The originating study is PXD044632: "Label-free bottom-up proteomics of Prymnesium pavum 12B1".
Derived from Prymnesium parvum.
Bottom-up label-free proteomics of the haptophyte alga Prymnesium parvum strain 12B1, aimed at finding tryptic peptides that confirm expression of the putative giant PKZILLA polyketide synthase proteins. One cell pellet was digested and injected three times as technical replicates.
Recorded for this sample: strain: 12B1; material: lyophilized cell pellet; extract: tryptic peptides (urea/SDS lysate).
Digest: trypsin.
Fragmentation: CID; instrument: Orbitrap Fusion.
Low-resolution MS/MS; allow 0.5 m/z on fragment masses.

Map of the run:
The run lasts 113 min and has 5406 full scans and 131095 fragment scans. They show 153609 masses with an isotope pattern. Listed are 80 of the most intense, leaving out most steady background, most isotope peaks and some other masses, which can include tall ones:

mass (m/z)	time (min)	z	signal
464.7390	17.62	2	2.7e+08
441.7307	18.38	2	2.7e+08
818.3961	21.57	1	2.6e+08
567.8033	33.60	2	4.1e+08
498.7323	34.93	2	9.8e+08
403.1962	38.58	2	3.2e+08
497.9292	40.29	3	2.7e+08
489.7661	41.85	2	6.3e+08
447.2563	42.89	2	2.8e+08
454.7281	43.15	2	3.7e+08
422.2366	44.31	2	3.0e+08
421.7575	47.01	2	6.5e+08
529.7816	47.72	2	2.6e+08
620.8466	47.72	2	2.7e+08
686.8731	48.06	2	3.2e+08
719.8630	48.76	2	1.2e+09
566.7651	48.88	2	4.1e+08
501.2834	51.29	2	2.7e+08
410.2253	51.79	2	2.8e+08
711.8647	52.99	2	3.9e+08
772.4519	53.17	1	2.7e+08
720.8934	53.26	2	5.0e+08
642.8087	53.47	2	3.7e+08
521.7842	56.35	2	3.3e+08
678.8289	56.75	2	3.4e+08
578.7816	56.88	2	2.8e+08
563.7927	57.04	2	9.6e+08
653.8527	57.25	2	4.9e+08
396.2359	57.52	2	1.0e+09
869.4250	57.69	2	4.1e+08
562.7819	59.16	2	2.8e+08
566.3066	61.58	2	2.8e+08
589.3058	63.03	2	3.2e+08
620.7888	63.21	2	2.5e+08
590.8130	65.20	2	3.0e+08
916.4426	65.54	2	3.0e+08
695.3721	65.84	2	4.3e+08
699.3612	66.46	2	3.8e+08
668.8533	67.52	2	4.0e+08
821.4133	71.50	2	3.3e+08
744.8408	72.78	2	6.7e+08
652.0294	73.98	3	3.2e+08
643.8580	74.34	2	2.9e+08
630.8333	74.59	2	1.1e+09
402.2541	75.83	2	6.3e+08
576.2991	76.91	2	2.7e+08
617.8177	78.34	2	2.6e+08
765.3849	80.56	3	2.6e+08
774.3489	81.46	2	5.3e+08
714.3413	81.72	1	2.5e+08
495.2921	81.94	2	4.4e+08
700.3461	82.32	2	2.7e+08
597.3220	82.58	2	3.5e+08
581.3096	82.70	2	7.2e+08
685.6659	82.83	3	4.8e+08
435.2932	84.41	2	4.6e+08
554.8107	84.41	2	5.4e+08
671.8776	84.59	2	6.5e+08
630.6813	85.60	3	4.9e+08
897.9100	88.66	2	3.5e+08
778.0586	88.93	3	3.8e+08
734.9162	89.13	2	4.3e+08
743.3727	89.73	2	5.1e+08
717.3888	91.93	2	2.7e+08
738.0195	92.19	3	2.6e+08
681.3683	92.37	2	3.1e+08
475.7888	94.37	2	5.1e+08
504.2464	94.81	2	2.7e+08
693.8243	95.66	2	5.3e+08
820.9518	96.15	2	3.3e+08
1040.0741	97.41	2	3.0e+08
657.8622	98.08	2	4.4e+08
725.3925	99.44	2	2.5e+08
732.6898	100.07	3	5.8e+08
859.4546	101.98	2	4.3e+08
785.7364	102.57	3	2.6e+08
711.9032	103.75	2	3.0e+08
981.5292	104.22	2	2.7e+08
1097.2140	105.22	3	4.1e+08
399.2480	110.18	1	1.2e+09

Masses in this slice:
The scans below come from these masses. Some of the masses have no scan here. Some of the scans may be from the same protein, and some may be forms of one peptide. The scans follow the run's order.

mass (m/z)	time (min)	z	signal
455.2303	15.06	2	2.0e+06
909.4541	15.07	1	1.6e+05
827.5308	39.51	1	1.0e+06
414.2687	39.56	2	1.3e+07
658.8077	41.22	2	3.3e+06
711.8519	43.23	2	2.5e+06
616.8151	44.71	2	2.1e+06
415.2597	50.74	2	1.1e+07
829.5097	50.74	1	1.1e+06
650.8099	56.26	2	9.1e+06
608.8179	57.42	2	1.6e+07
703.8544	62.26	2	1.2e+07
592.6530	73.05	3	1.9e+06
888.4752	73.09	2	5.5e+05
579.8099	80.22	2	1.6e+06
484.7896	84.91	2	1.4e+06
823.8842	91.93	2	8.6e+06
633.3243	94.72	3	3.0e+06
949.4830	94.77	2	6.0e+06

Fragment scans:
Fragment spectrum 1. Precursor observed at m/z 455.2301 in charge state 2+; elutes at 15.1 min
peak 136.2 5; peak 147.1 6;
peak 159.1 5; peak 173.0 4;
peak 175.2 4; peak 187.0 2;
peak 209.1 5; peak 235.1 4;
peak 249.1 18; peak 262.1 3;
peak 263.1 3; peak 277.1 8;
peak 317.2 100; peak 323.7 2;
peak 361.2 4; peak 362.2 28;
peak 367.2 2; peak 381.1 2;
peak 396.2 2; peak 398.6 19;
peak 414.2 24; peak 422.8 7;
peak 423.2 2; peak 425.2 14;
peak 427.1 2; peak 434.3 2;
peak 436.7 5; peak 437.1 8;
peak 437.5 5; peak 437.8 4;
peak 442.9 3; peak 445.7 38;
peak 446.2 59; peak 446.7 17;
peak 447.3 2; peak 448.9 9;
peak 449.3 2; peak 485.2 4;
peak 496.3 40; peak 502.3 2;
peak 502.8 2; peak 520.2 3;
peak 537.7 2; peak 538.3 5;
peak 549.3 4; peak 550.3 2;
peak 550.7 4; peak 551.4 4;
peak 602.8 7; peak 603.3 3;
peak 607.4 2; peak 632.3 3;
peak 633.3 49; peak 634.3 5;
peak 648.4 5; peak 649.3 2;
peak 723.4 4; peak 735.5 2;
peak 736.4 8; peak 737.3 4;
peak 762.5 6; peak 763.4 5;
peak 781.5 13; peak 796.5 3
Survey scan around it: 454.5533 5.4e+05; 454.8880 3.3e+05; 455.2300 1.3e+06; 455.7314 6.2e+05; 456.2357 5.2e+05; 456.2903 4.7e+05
Rank 1: IYHAYSR - 0.99
Protein: Uncharacterized protein (AB1Y20_020885, A0AB34JUU1)
Labelled peaks: 175.2 = y1 +R | 262.1 = y2 +S | 425.2 = y3 +Y | 496.3 = y4 +A | 633.3 = y5 +H | 317.2 = y5²⁺ | 796.5 = y6 +Y | 398.6 = y6²⁺ | 277.1 = b2 +IY | 414.2 = b3 +H | 485.2 = b4 +A | 648.4 = b5 +Y | 396.2 = b3-H2O | 249.1 = a2 | 446.2 = precursor-H2O²⁺ | 136.2 = imm Y | 634.3 = y5 iso1 | 649.3 = b5 iso1

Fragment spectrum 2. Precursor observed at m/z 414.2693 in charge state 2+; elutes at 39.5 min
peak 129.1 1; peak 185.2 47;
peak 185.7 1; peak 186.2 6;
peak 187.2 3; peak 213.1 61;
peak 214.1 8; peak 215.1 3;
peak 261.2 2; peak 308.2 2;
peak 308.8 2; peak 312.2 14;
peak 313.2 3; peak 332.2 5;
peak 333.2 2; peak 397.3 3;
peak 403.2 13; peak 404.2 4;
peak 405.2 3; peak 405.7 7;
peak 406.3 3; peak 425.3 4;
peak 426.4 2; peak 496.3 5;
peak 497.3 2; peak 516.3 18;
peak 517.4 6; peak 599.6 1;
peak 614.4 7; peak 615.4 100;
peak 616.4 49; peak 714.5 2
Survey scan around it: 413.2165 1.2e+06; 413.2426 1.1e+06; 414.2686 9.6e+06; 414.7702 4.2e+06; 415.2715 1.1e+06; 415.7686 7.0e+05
Rank 1: LVVLAANK - 0.99
Protein: Uncharacterized protein (AB1Y20_020885, A0AB34JUU1)
Labelled peaks: 261.2 = y2 +NK | 332.2 = y3 +A | 403.2 = y4 +A | 516.3 = y5 +L | 615.4 = y6 +V | 308.2 = y6²⁺ | 714.5 = y7 +V | 213.1 = b2 +LV | 312.2 = b3 +V | 425.3 = b4 +L | 496.3 = b5 +A | 129.1 = y1-H2O | 185.2 = a2 | 397.3 = a4 | 404.2 = y4 iso1 | 497.3 = b5 iso1 | 517.4 = y5 iso1 | 616.4 = y6 iso1

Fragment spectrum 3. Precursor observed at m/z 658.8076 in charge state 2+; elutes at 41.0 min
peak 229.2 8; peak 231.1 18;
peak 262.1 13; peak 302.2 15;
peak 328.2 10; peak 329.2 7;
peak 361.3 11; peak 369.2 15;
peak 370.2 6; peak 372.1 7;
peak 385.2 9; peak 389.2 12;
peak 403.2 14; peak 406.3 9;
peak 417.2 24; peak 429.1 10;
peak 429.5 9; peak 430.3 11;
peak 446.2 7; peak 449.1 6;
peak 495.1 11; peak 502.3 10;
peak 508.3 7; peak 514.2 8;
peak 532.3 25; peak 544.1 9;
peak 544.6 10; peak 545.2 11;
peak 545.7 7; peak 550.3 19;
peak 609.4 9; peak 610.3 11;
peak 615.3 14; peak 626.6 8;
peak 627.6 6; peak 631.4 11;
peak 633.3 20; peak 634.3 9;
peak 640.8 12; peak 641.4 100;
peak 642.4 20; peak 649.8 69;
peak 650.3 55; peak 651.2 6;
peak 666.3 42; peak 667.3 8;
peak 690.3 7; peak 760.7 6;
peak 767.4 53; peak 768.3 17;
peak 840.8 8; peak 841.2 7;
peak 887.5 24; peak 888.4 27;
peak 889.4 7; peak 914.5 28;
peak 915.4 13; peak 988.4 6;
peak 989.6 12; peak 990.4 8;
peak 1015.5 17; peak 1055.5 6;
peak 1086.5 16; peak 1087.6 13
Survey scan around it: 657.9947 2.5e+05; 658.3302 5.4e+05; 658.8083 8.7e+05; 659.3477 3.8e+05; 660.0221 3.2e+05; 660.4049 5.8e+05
Rank 1: TEATFTGTM[+15.9949]VSR - 0.99
Protein: Uncharacterized protein (AB1Y20_020885, A0AB34JUU1)
Labelled peaks: 262.1 = y2 +SR | 361.3 = y3 +V | 609.4 = y5 +TM[+15.9949] | 666.3 = y6 +G | 767.4 = y7 +T | 914.5 = y8 +F | 1015.5 = y9 +T | 1086.5 = y10 +A | 231.1 = b2 +TE | 302.2 = b3 +A | 403.2 = b4 +T | 550.3 = b5 +F | 1055.5 = b10 | 385.2 = b4-H2O | 532.3 = b5-H2O | 633.3 = b6-H2O | 690.3 = b7-H2O | 649.8 = precursor-H2O²⁺ | 634.3 = b6-H2O iso1 | 667.3 = y6 iso1 | 768.3 = y7 iso1 | 915.4 = y8 iso1 | 1087.6 = y10 iso1

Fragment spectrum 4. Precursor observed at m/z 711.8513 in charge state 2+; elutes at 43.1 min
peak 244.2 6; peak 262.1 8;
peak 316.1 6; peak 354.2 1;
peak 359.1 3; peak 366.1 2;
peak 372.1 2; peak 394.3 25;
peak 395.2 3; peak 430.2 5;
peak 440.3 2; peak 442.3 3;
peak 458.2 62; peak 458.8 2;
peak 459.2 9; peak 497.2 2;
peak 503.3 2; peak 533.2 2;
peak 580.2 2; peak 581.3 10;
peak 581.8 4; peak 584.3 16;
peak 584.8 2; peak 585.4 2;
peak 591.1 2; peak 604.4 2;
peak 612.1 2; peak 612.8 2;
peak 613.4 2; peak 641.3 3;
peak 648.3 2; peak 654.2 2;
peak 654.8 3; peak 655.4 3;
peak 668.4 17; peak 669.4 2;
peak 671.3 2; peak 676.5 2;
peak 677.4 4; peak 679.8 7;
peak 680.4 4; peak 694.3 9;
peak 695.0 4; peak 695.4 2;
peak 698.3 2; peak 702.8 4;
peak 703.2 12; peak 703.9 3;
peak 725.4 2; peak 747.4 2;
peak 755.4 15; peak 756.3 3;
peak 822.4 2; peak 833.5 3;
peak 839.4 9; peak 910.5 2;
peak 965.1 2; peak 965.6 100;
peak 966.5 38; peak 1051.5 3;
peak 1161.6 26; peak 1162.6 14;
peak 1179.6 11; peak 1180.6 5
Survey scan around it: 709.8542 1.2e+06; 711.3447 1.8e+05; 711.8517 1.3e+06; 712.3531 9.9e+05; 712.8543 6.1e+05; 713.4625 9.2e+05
Rank 1: GGM[+15.9949]PVPIGNPDQPK - 0.99
Protein: Uncharacterized protein (AB1Y20_020885, A0AB34JUU1)
Labelled peaks: 244.2 = y2 +PK | 584.3 = y5 +PDQ | 698.3 = y6 +N | 755.4 = y7 +G | 965.6 = y9 +PI | 1161.6 = y11 +PV | 581.3 = y11²⁺ | 654.8 = y12²⁺ +M[+15.9949] | 262.1 = b3 +GGM[+15.9949] | 359.1 = b4 +P | 458.2 = b5 +V | 668.4 = b7 +PI | 725.4 = b8 +G | 839.4 = b9 +N | 1051.5 = b11 +PD | 1179.6 = b12 +Q | 680.4 = y6-H2O | 440.3 = b5-H2O | 430.2 = a5 | 669.4 = b7 iso1 | 756.3 = y7 iso1 | 966.5 = y9 iso1 | 1162.6 = y11 iso1 | 1180.6 = b12 iso1

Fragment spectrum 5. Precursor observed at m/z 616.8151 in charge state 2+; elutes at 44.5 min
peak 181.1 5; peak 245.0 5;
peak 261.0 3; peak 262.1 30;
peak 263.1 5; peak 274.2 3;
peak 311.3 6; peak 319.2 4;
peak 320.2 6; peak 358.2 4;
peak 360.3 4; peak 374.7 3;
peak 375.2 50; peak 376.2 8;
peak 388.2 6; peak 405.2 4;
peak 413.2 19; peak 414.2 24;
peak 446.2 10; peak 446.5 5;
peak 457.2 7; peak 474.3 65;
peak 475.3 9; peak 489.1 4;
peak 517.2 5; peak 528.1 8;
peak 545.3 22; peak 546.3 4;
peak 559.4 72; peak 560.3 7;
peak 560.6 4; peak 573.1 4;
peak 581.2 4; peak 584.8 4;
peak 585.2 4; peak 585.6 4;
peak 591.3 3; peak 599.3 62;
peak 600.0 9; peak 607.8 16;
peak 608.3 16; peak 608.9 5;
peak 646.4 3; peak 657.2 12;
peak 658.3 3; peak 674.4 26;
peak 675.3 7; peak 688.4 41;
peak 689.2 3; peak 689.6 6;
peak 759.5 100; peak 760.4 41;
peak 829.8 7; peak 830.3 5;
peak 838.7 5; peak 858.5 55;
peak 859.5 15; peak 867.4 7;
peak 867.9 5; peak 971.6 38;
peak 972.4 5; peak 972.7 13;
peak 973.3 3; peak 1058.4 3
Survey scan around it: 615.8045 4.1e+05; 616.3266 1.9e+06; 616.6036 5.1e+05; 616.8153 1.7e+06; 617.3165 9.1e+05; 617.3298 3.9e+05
Rank 1: NM[+15.9949]LVAEPSTVR - 0.99
Protein: Uncharacterized protein (AB1Y20_020885, A0AB34JUU1)
Labelled peaks: 274.2 = y2 +VR | 559.4 = y5 +PST | 688.4 = y6 +E | 759.5 = y7 +A | 858.5 = y8 +V | 971.6 = y9 +L | 262.1 = b2 +NM[+15.9949] | 474.3 = b4 +LV | 545.3 = b5 +A | 674.4 = b6 +E | 245.0 = b2-NH3 | 457.2 = b4-NH3 | 657.2 = b6-NH3 | 446.2 = a4 | 375.2 = b3 or y3 | 607.8 = precursor-H2O²⁺ | 475.3 = b4 iso1 | 546.3 = b5 iso1 | 560.3 = y5 iso1 | 658.3 = b6-NH3 iso1 | 675.3 = b6 iso1 | 689.2 = y6 iso1 | 760.4 = y7 iso1 | 859.5 = y8 iso1

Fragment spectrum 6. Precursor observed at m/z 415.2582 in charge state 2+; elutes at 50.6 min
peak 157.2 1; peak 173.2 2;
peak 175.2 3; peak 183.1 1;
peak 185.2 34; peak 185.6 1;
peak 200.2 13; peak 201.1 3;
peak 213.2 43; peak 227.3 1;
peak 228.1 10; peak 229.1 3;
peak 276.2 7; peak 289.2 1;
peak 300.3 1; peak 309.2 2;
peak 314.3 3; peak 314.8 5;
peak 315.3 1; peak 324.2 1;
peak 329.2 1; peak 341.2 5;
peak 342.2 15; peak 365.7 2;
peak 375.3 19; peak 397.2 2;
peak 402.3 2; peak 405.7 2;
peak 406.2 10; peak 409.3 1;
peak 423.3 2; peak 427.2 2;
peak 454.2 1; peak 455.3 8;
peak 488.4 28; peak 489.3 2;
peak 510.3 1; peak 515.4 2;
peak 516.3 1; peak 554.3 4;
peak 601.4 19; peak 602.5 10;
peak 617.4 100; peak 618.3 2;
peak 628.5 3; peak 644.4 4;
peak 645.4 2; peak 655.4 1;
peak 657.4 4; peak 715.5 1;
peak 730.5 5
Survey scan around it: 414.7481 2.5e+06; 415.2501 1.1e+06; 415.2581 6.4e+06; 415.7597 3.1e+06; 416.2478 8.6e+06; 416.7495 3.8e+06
Rank 1: VLEIVTR - 0.98
Protein: Uncharacterized protein (AB1Y20_020885, A0AB34JUU1)
Labelled peaks: 175.2 = y1 +R | 276.2 = y2 +T | 375.3 = y3 +V | 488.4 = y4 +I | 617.4 = y5 +E | 309.2 = y5²⁺ | 730.5 = y6 +L | 365.7 = y6²⁺ | 213.2 = b2 +VL | 342.2 = b3 +E | 455.3 = b4 +I | 554.3 = b5 +V | 185.2 = a2 | 314.3 = a3 | 406.2 = precursor-H2O²⁺ | 489.3 = y4 iso1 | 618.3 = y5 iso1

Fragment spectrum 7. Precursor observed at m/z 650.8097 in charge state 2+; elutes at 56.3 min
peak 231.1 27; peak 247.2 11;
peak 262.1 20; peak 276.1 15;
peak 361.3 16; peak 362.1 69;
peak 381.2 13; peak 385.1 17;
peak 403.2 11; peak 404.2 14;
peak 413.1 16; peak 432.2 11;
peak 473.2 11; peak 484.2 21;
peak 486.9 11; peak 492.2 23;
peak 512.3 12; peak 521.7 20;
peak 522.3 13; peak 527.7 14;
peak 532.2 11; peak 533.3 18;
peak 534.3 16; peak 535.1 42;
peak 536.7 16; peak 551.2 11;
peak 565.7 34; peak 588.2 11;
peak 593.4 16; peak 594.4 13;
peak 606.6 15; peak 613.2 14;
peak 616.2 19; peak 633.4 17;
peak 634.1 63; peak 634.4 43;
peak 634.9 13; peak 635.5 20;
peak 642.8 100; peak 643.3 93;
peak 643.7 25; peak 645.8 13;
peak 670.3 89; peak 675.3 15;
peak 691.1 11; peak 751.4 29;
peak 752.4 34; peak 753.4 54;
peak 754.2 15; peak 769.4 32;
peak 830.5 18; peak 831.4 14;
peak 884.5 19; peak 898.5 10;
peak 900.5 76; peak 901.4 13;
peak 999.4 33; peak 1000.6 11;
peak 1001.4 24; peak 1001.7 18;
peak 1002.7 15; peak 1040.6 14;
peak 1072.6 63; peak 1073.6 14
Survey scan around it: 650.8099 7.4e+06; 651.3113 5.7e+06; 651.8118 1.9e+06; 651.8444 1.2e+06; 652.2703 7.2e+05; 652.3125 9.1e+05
Against scan 3, the neutral mass is about 16.00 Da lighter. The peaks in common include scan 3's b2, b4, y2 and y3. Shifted by that mass: scan 3's y5 to 593.4, y7 to 751.4, y8 to 898.5, y9 to 999.4.
Rank 1: TEATFTGTMVSR - 0.99
Protein: Uncharacterized protein (AB1Y20_020885, A0AB34JUU1)
Labelled peaks: 262.1 = y2 +SR | 361.3 = y3 +V | 492.2 = y4 +M | 593.4 = y5 +T | 751.4 = y7 +TG | 898.5 = y8 +F | 999.4 = y9 +T | 231.1 = b2 +TE | 403.2 = b4 +AT | 385.1 = b4-H2O | 532.2 = b5-H2O | 522.3 = a5 | 642.8 = precursor-NH3²⁺

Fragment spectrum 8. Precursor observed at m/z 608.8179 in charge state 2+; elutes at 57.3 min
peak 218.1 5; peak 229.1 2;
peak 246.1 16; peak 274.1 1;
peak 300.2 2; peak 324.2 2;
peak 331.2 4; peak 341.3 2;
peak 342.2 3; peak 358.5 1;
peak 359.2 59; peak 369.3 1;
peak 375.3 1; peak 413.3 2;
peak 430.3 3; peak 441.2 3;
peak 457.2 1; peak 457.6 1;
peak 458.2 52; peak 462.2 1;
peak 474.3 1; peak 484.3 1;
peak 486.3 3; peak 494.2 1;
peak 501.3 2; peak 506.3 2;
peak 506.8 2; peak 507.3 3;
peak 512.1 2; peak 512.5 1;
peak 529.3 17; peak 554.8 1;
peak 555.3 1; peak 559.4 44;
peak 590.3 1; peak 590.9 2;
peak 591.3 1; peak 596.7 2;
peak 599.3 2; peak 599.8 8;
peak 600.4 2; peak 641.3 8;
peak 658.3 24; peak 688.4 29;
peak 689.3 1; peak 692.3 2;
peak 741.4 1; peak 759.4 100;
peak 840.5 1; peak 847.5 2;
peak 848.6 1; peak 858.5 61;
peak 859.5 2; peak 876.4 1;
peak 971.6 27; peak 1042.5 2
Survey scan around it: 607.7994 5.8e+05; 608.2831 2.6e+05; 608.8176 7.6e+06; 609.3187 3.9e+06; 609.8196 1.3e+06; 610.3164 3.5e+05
Against scan 5, this peptide measures about 15.99 Da lighter. Recurring here: scan 5's y5, y6, y7, y8 and y9. Moved by the same mass: that scan's b2 to 246.1, b4 to 458.2, b5 to 529.3, b6 to 658.3.
Rank 1: NMLVAEPSTVR - 0.99
Protein: Uncharacterized protein (AB1Y20_020885, A0AB34JUU1)
Labelled peaks: 559.4 = y5 | 688.4 = y6 +E | 759.4 = y7 +A | 858.5 = y8 +V | 971.6 = y9 +L | 486.3 = y9²⁺ | 246.1 = b2 +NM | 359.2 = b3 +L | 458.2 = b4 +V | 529.3 = b5 +A | 658.3 = b6 +E | 229.1 = b2-NH3 | 342.2 = b3-NH3 | 441.2 = b4-NH3 | 512.1 = b5-NH3 | 641.3 = b6-NH3 | 218.1 = a2 | 331.2 = a3 | 430.3 = a4 | 599.8 = precursor-H2O²⁺ | 689.3 = y6 iso1 | 859.5 = y8 iso1

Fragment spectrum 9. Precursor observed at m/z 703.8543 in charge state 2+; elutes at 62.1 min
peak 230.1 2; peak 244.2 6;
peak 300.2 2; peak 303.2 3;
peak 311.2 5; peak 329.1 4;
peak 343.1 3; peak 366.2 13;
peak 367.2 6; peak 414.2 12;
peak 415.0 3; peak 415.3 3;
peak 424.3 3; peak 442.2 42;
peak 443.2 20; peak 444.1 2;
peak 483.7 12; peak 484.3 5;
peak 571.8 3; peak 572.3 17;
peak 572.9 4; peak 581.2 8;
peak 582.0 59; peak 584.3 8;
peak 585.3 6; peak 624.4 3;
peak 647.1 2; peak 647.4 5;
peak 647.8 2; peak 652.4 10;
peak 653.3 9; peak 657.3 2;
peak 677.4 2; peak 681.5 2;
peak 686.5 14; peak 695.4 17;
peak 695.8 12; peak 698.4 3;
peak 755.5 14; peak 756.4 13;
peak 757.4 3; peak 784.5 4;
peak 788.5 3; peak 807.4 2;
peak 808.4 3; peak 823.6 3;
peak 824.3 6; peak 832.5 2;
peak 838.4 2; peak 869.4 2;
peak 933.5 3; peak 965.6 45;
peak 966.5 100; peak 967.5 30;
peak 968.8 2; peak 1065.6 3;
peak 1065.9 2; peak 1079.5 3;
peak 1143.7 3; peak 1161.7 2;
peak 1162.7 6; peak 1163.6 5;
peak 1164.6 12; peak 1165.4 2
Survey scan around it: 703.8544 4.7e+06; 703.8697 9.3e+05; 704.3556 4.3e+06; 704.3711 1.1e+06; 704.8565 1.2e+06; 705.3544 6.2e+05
Against scan 4, the neutral mass is about 15.99 Da lighter. Recurring here: that scan's y2, y5, y6, y7, y9, y11 and y11²⁺. Shifted by that mass: scan 4's b4 to 343.1, b5 to 442.2, b7 to 652.4, b9 to 823.6, b12 to 1163.6.
Rank 1: GGMPVPIGNPDQPK - 0.99
Protein: Uncharacterized protein (AB1Y20_020885, A0AB34JUU1)
Labelled peaks: 244.2 = y2 +PK | 584.3 = y5 +PDQ | 698.4 = y6 +N | 755.5 = y7 +G | 965.6 = y9 +PI | 483.7 = y9²⁺ | 1161.7 = y11 +PV | 581.2 = y11²⁺ | 343.1 = b4 | 442.2 = b5 +V | 652.4 = b7 +PI | 823.6 = b9 +GN | 1163.6 = b12 +PDQ | 1143.7 = y11-H2O | 572.3 = y11-H2O²⁺ | 424.3 = b5-H2O | 414.2 = a5 | 624.4 = a7 | 695.8 = precursor-NH3²⁺

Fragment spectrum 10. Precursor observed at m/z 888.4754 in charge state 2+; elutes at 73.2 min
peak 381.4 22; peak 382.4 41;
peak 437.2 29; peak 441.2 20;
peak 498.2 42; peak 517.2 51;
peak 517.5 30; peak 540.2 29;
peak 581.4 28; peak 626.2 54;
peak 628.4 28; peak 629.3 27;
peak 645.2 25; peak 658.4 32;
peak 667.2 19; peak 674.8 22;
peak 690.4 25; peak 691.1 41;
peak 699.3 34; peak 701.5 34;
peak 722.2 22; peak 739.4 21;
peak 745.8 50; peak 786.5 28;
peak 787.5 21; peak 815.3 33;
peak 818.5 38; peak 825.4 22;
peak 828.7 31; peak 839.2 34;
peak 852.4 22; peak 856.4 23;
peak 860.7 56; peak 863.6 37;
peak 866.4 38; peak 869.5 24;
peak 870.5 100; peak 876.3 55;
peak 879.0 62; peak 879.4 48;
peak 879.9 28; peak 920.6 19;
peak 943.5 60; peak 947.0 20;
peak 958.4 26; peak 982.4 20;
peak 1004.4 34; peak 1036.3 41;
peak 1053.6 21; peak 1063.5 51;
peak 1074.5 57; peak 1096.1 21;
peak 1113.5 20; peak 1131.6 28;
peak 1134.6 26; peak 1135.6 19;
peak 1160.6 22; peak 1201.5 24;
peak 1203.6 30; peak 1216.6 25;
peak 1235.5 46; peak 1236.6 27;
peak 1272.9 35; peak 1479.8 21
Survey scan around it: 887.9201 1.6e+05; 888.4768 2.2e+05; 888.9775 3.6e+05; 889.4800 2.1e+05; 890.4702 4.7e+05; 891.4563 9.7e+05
Rank 1: TPSAFAAATISLKPGESK - 0.90
Protein: Uncharacterized protein (AB1Y20_020885, A0AB34JUU1)
Labelled peaks: 517.2 = y5 | 645.2 = y6 +K | 1272.9 = y13 | 818.5 = b9 | 1131.6 = b12 +ISL | 628.4 = b7-H2O or y6-NH3 | 879.4 = precursor-H2O²⁺

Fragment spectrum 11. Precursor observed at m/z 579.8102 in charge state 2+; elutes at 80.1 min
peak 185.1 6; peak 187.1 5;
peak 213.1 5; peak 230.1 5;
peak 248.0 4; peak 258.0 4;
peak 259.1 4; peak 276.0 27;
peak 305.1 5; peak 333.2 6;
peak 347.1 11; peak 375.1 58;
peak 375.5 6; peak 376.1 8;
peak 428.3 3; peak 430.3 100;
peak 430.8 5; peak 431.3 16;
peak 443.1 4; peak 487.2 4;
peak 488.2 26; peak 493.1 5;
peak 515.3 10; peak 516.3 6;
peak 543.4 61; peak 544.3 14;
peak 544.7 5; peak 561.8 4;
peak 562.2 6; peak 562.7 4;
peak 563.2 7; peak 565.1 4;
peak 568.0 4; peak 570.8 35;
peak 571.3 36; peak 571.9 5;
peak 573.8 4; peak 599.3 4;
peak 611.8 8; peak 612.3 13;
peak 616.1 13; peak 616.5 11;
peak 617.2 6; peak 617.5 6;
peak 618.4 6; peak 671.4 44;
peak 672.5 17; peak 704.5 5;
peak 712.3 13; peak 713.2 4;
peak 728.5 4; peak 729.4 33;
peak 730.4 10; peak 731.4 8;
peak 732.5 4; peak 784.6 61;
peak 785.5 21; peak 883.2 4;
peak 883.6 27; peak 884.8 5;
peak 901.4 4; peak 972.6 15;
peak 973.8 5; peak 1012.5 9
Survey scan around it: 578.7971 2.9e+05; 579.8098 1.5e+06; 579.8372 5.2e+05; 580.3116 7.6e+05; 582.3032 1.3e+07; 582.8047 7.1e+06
Rank 1: C[+57.0215]DVLQLPSVK - 0.99
Protein: Uncharacterized protein (AB1Y20_020885, A0AB34JUU1)
Labelled peaks: 333.2 = y3 +SVK | 430.3 = y4 +P | 543.4 = y5 +L | 671.4 = y6 +Q | 784.6 = y7 +L | 883.6 = y8 +V | 276.0 = b2 +C[+57.0215]D | 375.1 = b3 +V | 488.2 = b4 +L | 729.4 = b6 +QL | 1012.5 = b9 +PSV | 258.0 = b2-H2O | 599.3 = b5-NH3 | 712.3 = b6-NH3 | 248.0 = a2 | 347.1 = a3 | 570.8 = precursor-H2O²⁺ | 544.3 = y5 iso1 | 672.5 = y6 iso1 | 713.2 = b6-NH3 iso1 | 730.4 = b6 iso1 | 785.5 = y7 iso1 | 884.8 = y8 iso1

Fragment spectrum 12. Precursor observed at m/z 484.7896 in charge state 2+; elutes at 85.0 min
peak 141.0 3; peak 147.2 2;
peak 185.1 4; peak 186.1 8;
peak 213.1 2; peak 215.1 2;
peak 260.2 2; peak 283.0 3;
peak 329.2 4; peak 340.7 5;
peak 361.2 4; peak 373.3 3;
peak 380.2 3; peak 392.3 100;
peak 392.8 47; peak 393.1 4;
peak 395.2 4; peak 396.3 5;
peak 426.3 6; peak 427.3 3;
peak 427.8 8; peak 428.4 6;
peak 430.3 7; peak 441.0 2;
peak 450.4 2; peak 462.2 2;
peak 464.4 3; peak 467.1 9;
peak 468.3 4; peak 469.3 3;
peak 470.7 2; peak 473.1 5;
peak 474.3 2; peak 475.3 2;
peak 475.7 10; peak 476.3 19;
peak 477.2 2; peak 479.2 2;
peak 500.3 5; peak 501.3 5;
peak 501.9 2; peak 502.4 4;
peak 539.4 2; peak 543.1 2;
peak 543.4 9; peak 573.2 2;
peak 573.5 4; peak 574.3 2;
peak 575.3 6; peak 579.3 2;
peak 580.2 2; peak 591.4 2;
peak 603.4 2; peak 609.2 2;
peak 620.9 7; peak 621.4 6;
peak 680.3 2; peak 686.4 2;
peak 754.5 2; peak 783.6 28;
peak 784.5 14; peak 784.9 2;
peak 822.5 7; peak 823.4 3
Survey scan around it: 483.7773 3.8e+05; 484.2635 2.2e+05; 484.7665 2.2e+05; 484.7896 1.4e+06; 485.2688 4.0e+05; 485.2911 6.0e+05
Rank 1: GGAPLAELLK - 0.99
Protein: Uncharacterized protein (AB1Y20_020885, A0AB34JUU1)
Labelled peaks: 147.2 = y1 +K | 260.2 = y2 +L | 373.3 = y3 +L | 502.4 = y4 +E | 686.4 = y6 +LA | 783.6 = y7 +P | 392.3 = y7²⁺ | 427.8 = y8²⁺ +A | 186.1 = b3 +GGA | 396.3 = b5 +PL | 467.1 = b6 +A | 822.5 = b9 +ELL | 475.7 = precursor-H2O²⁺ | 784.5 = y7 iso1 | 823.4 = b9 iso1

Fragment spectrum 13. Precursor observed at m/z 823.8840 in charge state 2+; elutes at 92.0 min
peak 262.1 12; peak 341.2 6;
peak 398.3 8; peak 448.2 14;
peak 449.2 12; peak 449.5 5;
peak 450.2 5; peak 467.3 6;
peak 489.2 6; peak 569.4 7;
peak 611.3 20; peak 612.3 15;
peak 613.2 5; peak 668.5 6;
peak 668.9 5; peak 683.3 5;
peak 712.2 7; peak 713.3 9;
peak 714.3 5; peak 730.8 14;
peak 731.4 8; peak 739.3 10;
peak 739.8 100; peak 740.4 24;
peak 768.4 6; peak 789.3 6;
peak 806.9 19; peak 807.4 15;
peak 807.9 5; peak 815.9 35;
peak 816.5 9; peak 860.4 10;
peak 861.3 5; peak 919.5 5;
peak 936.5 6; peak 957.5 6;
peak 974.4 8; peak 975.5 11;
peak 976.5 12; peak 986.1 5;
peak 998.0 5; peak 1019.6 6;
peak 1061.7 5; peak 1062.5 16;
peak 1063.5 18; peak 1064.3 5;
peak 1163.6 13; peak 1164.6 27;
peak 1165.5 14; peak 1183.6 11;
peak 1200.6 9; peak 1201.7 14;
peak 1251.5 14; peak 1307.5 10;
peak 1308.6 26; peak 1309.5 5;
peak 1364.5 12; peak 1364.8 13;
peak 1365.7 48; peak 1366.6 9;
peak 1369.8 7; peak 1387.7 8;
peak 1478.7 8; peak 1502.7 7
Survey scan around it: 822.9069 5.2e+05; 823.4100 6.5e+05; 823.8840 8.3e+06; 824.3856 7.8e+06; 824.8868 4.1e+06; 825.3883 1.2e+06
Rank 1: AVLGGSTSDFTYWDK - 0.90
Protein: Uncharacterized protein (AB1Y20_020885, A0AB34JUU1)
Labelled peaks: 262.1 = y2 +DK | 448.2 = y3 +W | 611.3 = y4 +Y | 712.2 = y5 +T | 974.4 = y7 +DF | 739.3 = y13²⁺ | 341.2 = b4 | 398.3 = b5 +G | 957.5 = y7-NH3 | 467.3 = b6-H2O

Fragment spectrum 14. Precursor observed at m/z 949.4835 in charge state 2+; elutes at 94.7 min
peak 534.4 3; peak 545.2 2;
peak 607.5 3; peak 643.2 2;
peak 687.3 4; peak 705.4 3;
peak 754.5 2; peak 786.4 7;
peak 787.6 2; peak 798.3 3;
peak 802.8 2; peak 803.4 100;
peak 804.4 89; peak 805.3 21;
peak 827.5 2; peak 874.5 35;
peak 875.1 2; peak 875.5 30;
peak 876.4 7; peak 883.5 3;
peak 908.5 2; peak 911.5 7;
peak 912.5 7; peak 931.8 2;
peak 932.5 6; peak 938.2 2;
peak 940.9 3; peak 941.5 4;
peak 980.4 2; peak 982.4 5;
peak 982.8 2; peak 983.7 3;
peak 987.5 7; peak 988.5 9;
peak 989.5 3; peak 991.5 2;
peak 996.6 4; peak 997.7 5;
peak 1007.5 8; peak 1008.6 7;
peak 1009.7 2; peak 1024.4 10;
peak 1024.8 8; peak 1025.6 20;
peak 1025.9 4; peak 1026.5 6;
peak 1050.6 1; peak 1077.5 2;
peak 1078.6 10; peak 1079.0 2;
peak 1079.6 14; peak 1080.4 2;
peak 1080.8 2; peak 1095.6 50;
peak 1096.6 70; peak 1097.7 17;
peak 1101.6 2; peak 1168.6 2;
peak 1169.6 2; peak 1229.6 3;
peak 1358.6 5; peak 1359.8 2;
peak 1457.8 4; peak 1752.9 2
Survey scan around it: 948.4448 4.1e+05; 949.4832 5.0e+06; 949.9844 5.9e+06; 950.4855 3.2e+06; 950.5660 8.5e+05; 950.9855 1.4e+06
Rank 1: VNEVVEQLLAPGDMQQK - 0.90
Protein: Uncharacterized protein (AB1Y20_020885, A0AB34JUU1)
Labelled peaks: 534.4 = y4 | 803.4 = y7 +PGD | 874.5 = y8 +A | 987.5 = y9 +L | 798.3 = b7 | 911.5 = b8 +L | 1024.4 = b9 +L | 1095.6 = b10 +A | 786.4 = y7-NH3 | 1007.5 = b9-NH3 | 1077.5 = b10-H2O | 1078.6 = b10-NH3 | 883.5 = a8 | 996.6 = a9 | 787.6 = y7-NH3 iso1

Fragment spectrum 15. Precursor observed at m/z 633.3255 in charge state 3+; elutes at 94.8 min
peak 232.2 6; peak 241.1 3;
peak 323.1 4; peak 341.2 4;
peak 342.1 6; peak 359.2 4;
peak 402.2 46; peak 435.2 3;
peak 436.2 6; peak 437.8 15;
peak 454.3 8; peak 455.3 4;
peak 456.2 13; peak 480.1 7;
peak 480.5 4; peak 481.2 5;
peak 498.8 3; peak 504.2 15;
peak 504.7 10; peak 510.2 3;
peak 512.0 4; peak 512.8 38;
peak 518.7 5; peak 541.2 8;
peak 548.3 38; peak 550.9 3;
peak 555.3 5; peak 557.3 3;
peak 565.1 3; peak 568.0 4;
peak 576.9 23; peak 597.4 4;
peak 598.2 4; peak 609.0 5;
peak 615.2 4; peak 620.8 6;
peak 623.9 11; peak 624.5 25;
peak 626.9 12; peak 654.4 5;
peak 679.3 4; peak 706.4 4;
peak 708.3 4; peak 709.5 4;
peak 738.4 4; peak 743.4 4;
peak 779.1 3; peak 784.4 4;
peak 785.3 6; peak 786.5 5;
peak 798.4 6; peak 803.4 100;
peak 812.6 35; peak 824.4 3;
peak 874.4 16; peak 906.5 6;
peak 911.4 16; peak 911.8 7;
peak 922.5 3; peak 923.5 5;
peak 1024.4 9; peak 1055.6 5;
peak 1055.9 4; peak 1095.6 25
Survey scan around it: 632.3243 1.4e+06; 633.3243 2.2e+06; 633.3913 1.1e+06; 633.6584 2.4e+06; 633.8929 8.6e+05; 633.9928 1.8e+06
The same neutral mass as scan 14, in a different charge state and at about the same time. Shared peaks include that scan's b7, b8, b9, b10, y7 and y8.
Rank 1: VNEVVEQLLAPGDMQQK - 0.90
Protein: Uncharacterized protein (AB1Y20_020885, A0AB34JUU1)
Labelled peaks: 706.4 = y6 | 803.4 = y7 +P | 402.2 = y7²⁺ | 874.4 = y8 +A | 437.8 = y8²⁺ | 550.9 = y10²⁺ +LL | 679.3 = y12²⁺ +EQ | 541.2 = b5 | 798.4 = b7 +EQ | 911.4 = b8 +L | 456.2 = b8²⁺ | 1024.4 = b9 +L | 512.8 = b9²⁺ | 1095.6 = b10 +A | 548.3 = b10²⁺ | 812.6 = b15²⁺ | 785.3 = y7-H2O | 504.2 = b9-H2O²⁺ or b9-NH3²⁺

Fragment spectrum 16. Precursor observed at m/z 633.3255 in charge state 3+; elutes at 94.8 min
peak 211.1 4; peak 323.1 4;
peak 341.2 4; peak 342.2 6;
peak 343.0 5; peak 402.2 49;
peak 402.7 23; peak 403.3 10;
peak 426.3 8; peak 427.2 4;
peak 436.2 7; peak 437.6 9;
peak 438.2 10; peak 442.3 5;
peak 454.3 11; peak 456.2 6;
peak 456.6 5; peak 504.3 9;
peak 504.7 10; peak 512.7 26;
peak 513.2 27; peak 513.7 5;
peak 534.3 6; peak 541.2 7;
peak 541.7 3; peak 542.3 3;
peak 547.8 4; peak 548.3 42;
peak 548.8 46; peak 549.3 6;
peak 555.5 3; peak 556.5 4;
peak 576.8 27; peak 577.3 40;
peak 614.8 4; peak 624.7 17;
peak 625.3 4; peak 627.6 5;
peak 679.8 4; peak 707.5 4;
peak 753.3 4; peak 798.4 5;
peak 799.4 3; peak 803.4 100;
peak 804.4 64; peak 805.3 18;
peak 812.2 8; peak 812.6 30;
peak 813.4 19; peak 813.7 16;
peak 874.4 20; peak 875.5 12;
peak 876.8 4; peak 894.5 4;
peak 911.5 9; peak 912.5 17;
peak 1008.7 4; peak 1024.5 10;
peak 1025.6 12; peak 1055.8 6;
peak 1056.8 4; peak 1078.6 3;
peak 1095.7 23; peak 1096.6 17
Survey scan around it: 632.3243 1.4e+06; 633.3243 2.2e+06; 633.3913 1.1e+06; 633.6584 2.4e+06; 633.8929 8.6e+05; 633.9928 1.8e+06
The same precursor as scan 15 and at about the same time. Recurring here: scan 15's b9²⁺, b10, b10²⁺, b15²⁺, y7, y7²⁺, y8 and y8²⁺.
Rank 1: VNEVVEQLLAPGDMQQK - 0.99
Protein: Uncharacterized protein (AB1Y20_020885, A0AB34JUU1)
Labelled peaks: 403.3 = y3 +QQK | 534.3 = y4 +M | 803.4 = y7 +PGD | 402.2 = y7²⁺ | 874.4 = y8 +A | 438.2 = y8²⁺ | 614.8 = y11²⁺ +QLL | 442.3 = b4 | 541.2 = b5 +V | 798.4 = b7 +EQ | 911.5 = b8 +L | 1024.5 = b9 +L | 512.7 = b9²⁺ | 1095.7 = b10 +A | 548.3 = b10²⁺ | 625.3 = b12²⁺ +PG | 812.6 = b15²⁺ +DMQ | 1078.6 = b10-NH3 | 504.3 = b9-H2O²⁺ or b9-NH3²⁺ | 799.4 = b7 iso1 | 804.4 = y7 iso1 | 875.5 = y8 iso1 | 1096.6 = b10 iso1

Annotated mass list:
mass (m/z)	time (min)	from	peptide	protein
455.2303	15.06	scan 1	IYHAYSR	Uncharacterized protein (A0AB34JUU1)
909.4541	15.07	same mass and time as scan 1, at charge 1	IYHAYSR	Uncharacterized protein (A0AB34JUU1)
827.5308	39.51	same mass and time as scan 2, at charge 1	LVVLAANK	Uncharacterized protein (A0AB34JUU1)
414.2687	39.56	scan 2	LVVLAANK	Uncharacterized protein (A0AB34JUU1)
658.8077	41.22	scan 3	TEATFTGTM[+15.9949]VSR	Uncharacterized protein (A0AB34JUU1)
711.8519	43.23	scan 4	GGM[+15.9949]PVPIGNPDQPK	Uncharacterized protein (A0AB34JUU1)
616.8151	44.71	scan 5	NM[+15.9949]LVAEPSTVR	Uncharacterized protein (A0AB34JUU1)
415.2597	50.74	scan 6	VLEIVTR	Uncharacterized protein (A0AB34JUU1)
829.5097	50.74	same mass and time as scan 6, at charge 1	VLEIVTR	Uncharacterized protein (A0AB34JUU1)
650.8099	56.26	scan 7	TEATFTGTMVSR	Uncharacterized protein (A0AB34JUU1)
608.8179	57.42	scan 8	NMLVAEPSTVR	Uncharacterized protein (A0AB34JUU1)
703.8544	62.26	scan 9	GGMPVPIGNPDQPK	Uncharacterized protein (A0AB34JUU1)
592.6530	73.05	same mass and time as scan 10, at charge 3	TPSAFAAATISLKPGESK	Uncharacterized protein (A0AB34JUU1)
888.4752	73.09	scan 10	TPSAFAAATISLKPGESK	Uncharacterized protein (A0AB34JUU1)
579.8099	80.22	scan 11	C[+57.0215]DVLQLPSVK	Uncharacterized protein (A0AB34JUU1)
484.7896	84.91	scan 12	GGAPLAELLK	Uncharacterized protein (A0AB34JUU1)
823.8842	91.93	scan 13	AVLGGSTSDFTYWDK	Uncharacterized protein (A0AB34JUU1)
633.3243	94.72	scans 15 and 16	VNEVVEQLLAPGDMQQK	Uncharacterized protein (A0AB34JUU1)
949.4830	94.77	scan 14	VNEVVEQLLAPGDMQQK	Uncharacterized protein (A0AB34JUU1)

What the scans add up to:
- Scans 1, 2, 3, 4, 5, 6, 7, 8, 9, 10, 11, 12, 13, 14, 15 and 16: 11 peptides of Uncharacterized protein (AB1Y20_020885, A0AB34JUU1). These scans cover residues 339-348, 357-374, 445-465, 500-509, 543-559, 591-597, 661-671, 722-729, 807-821 and 833-844 of its 1169 residues.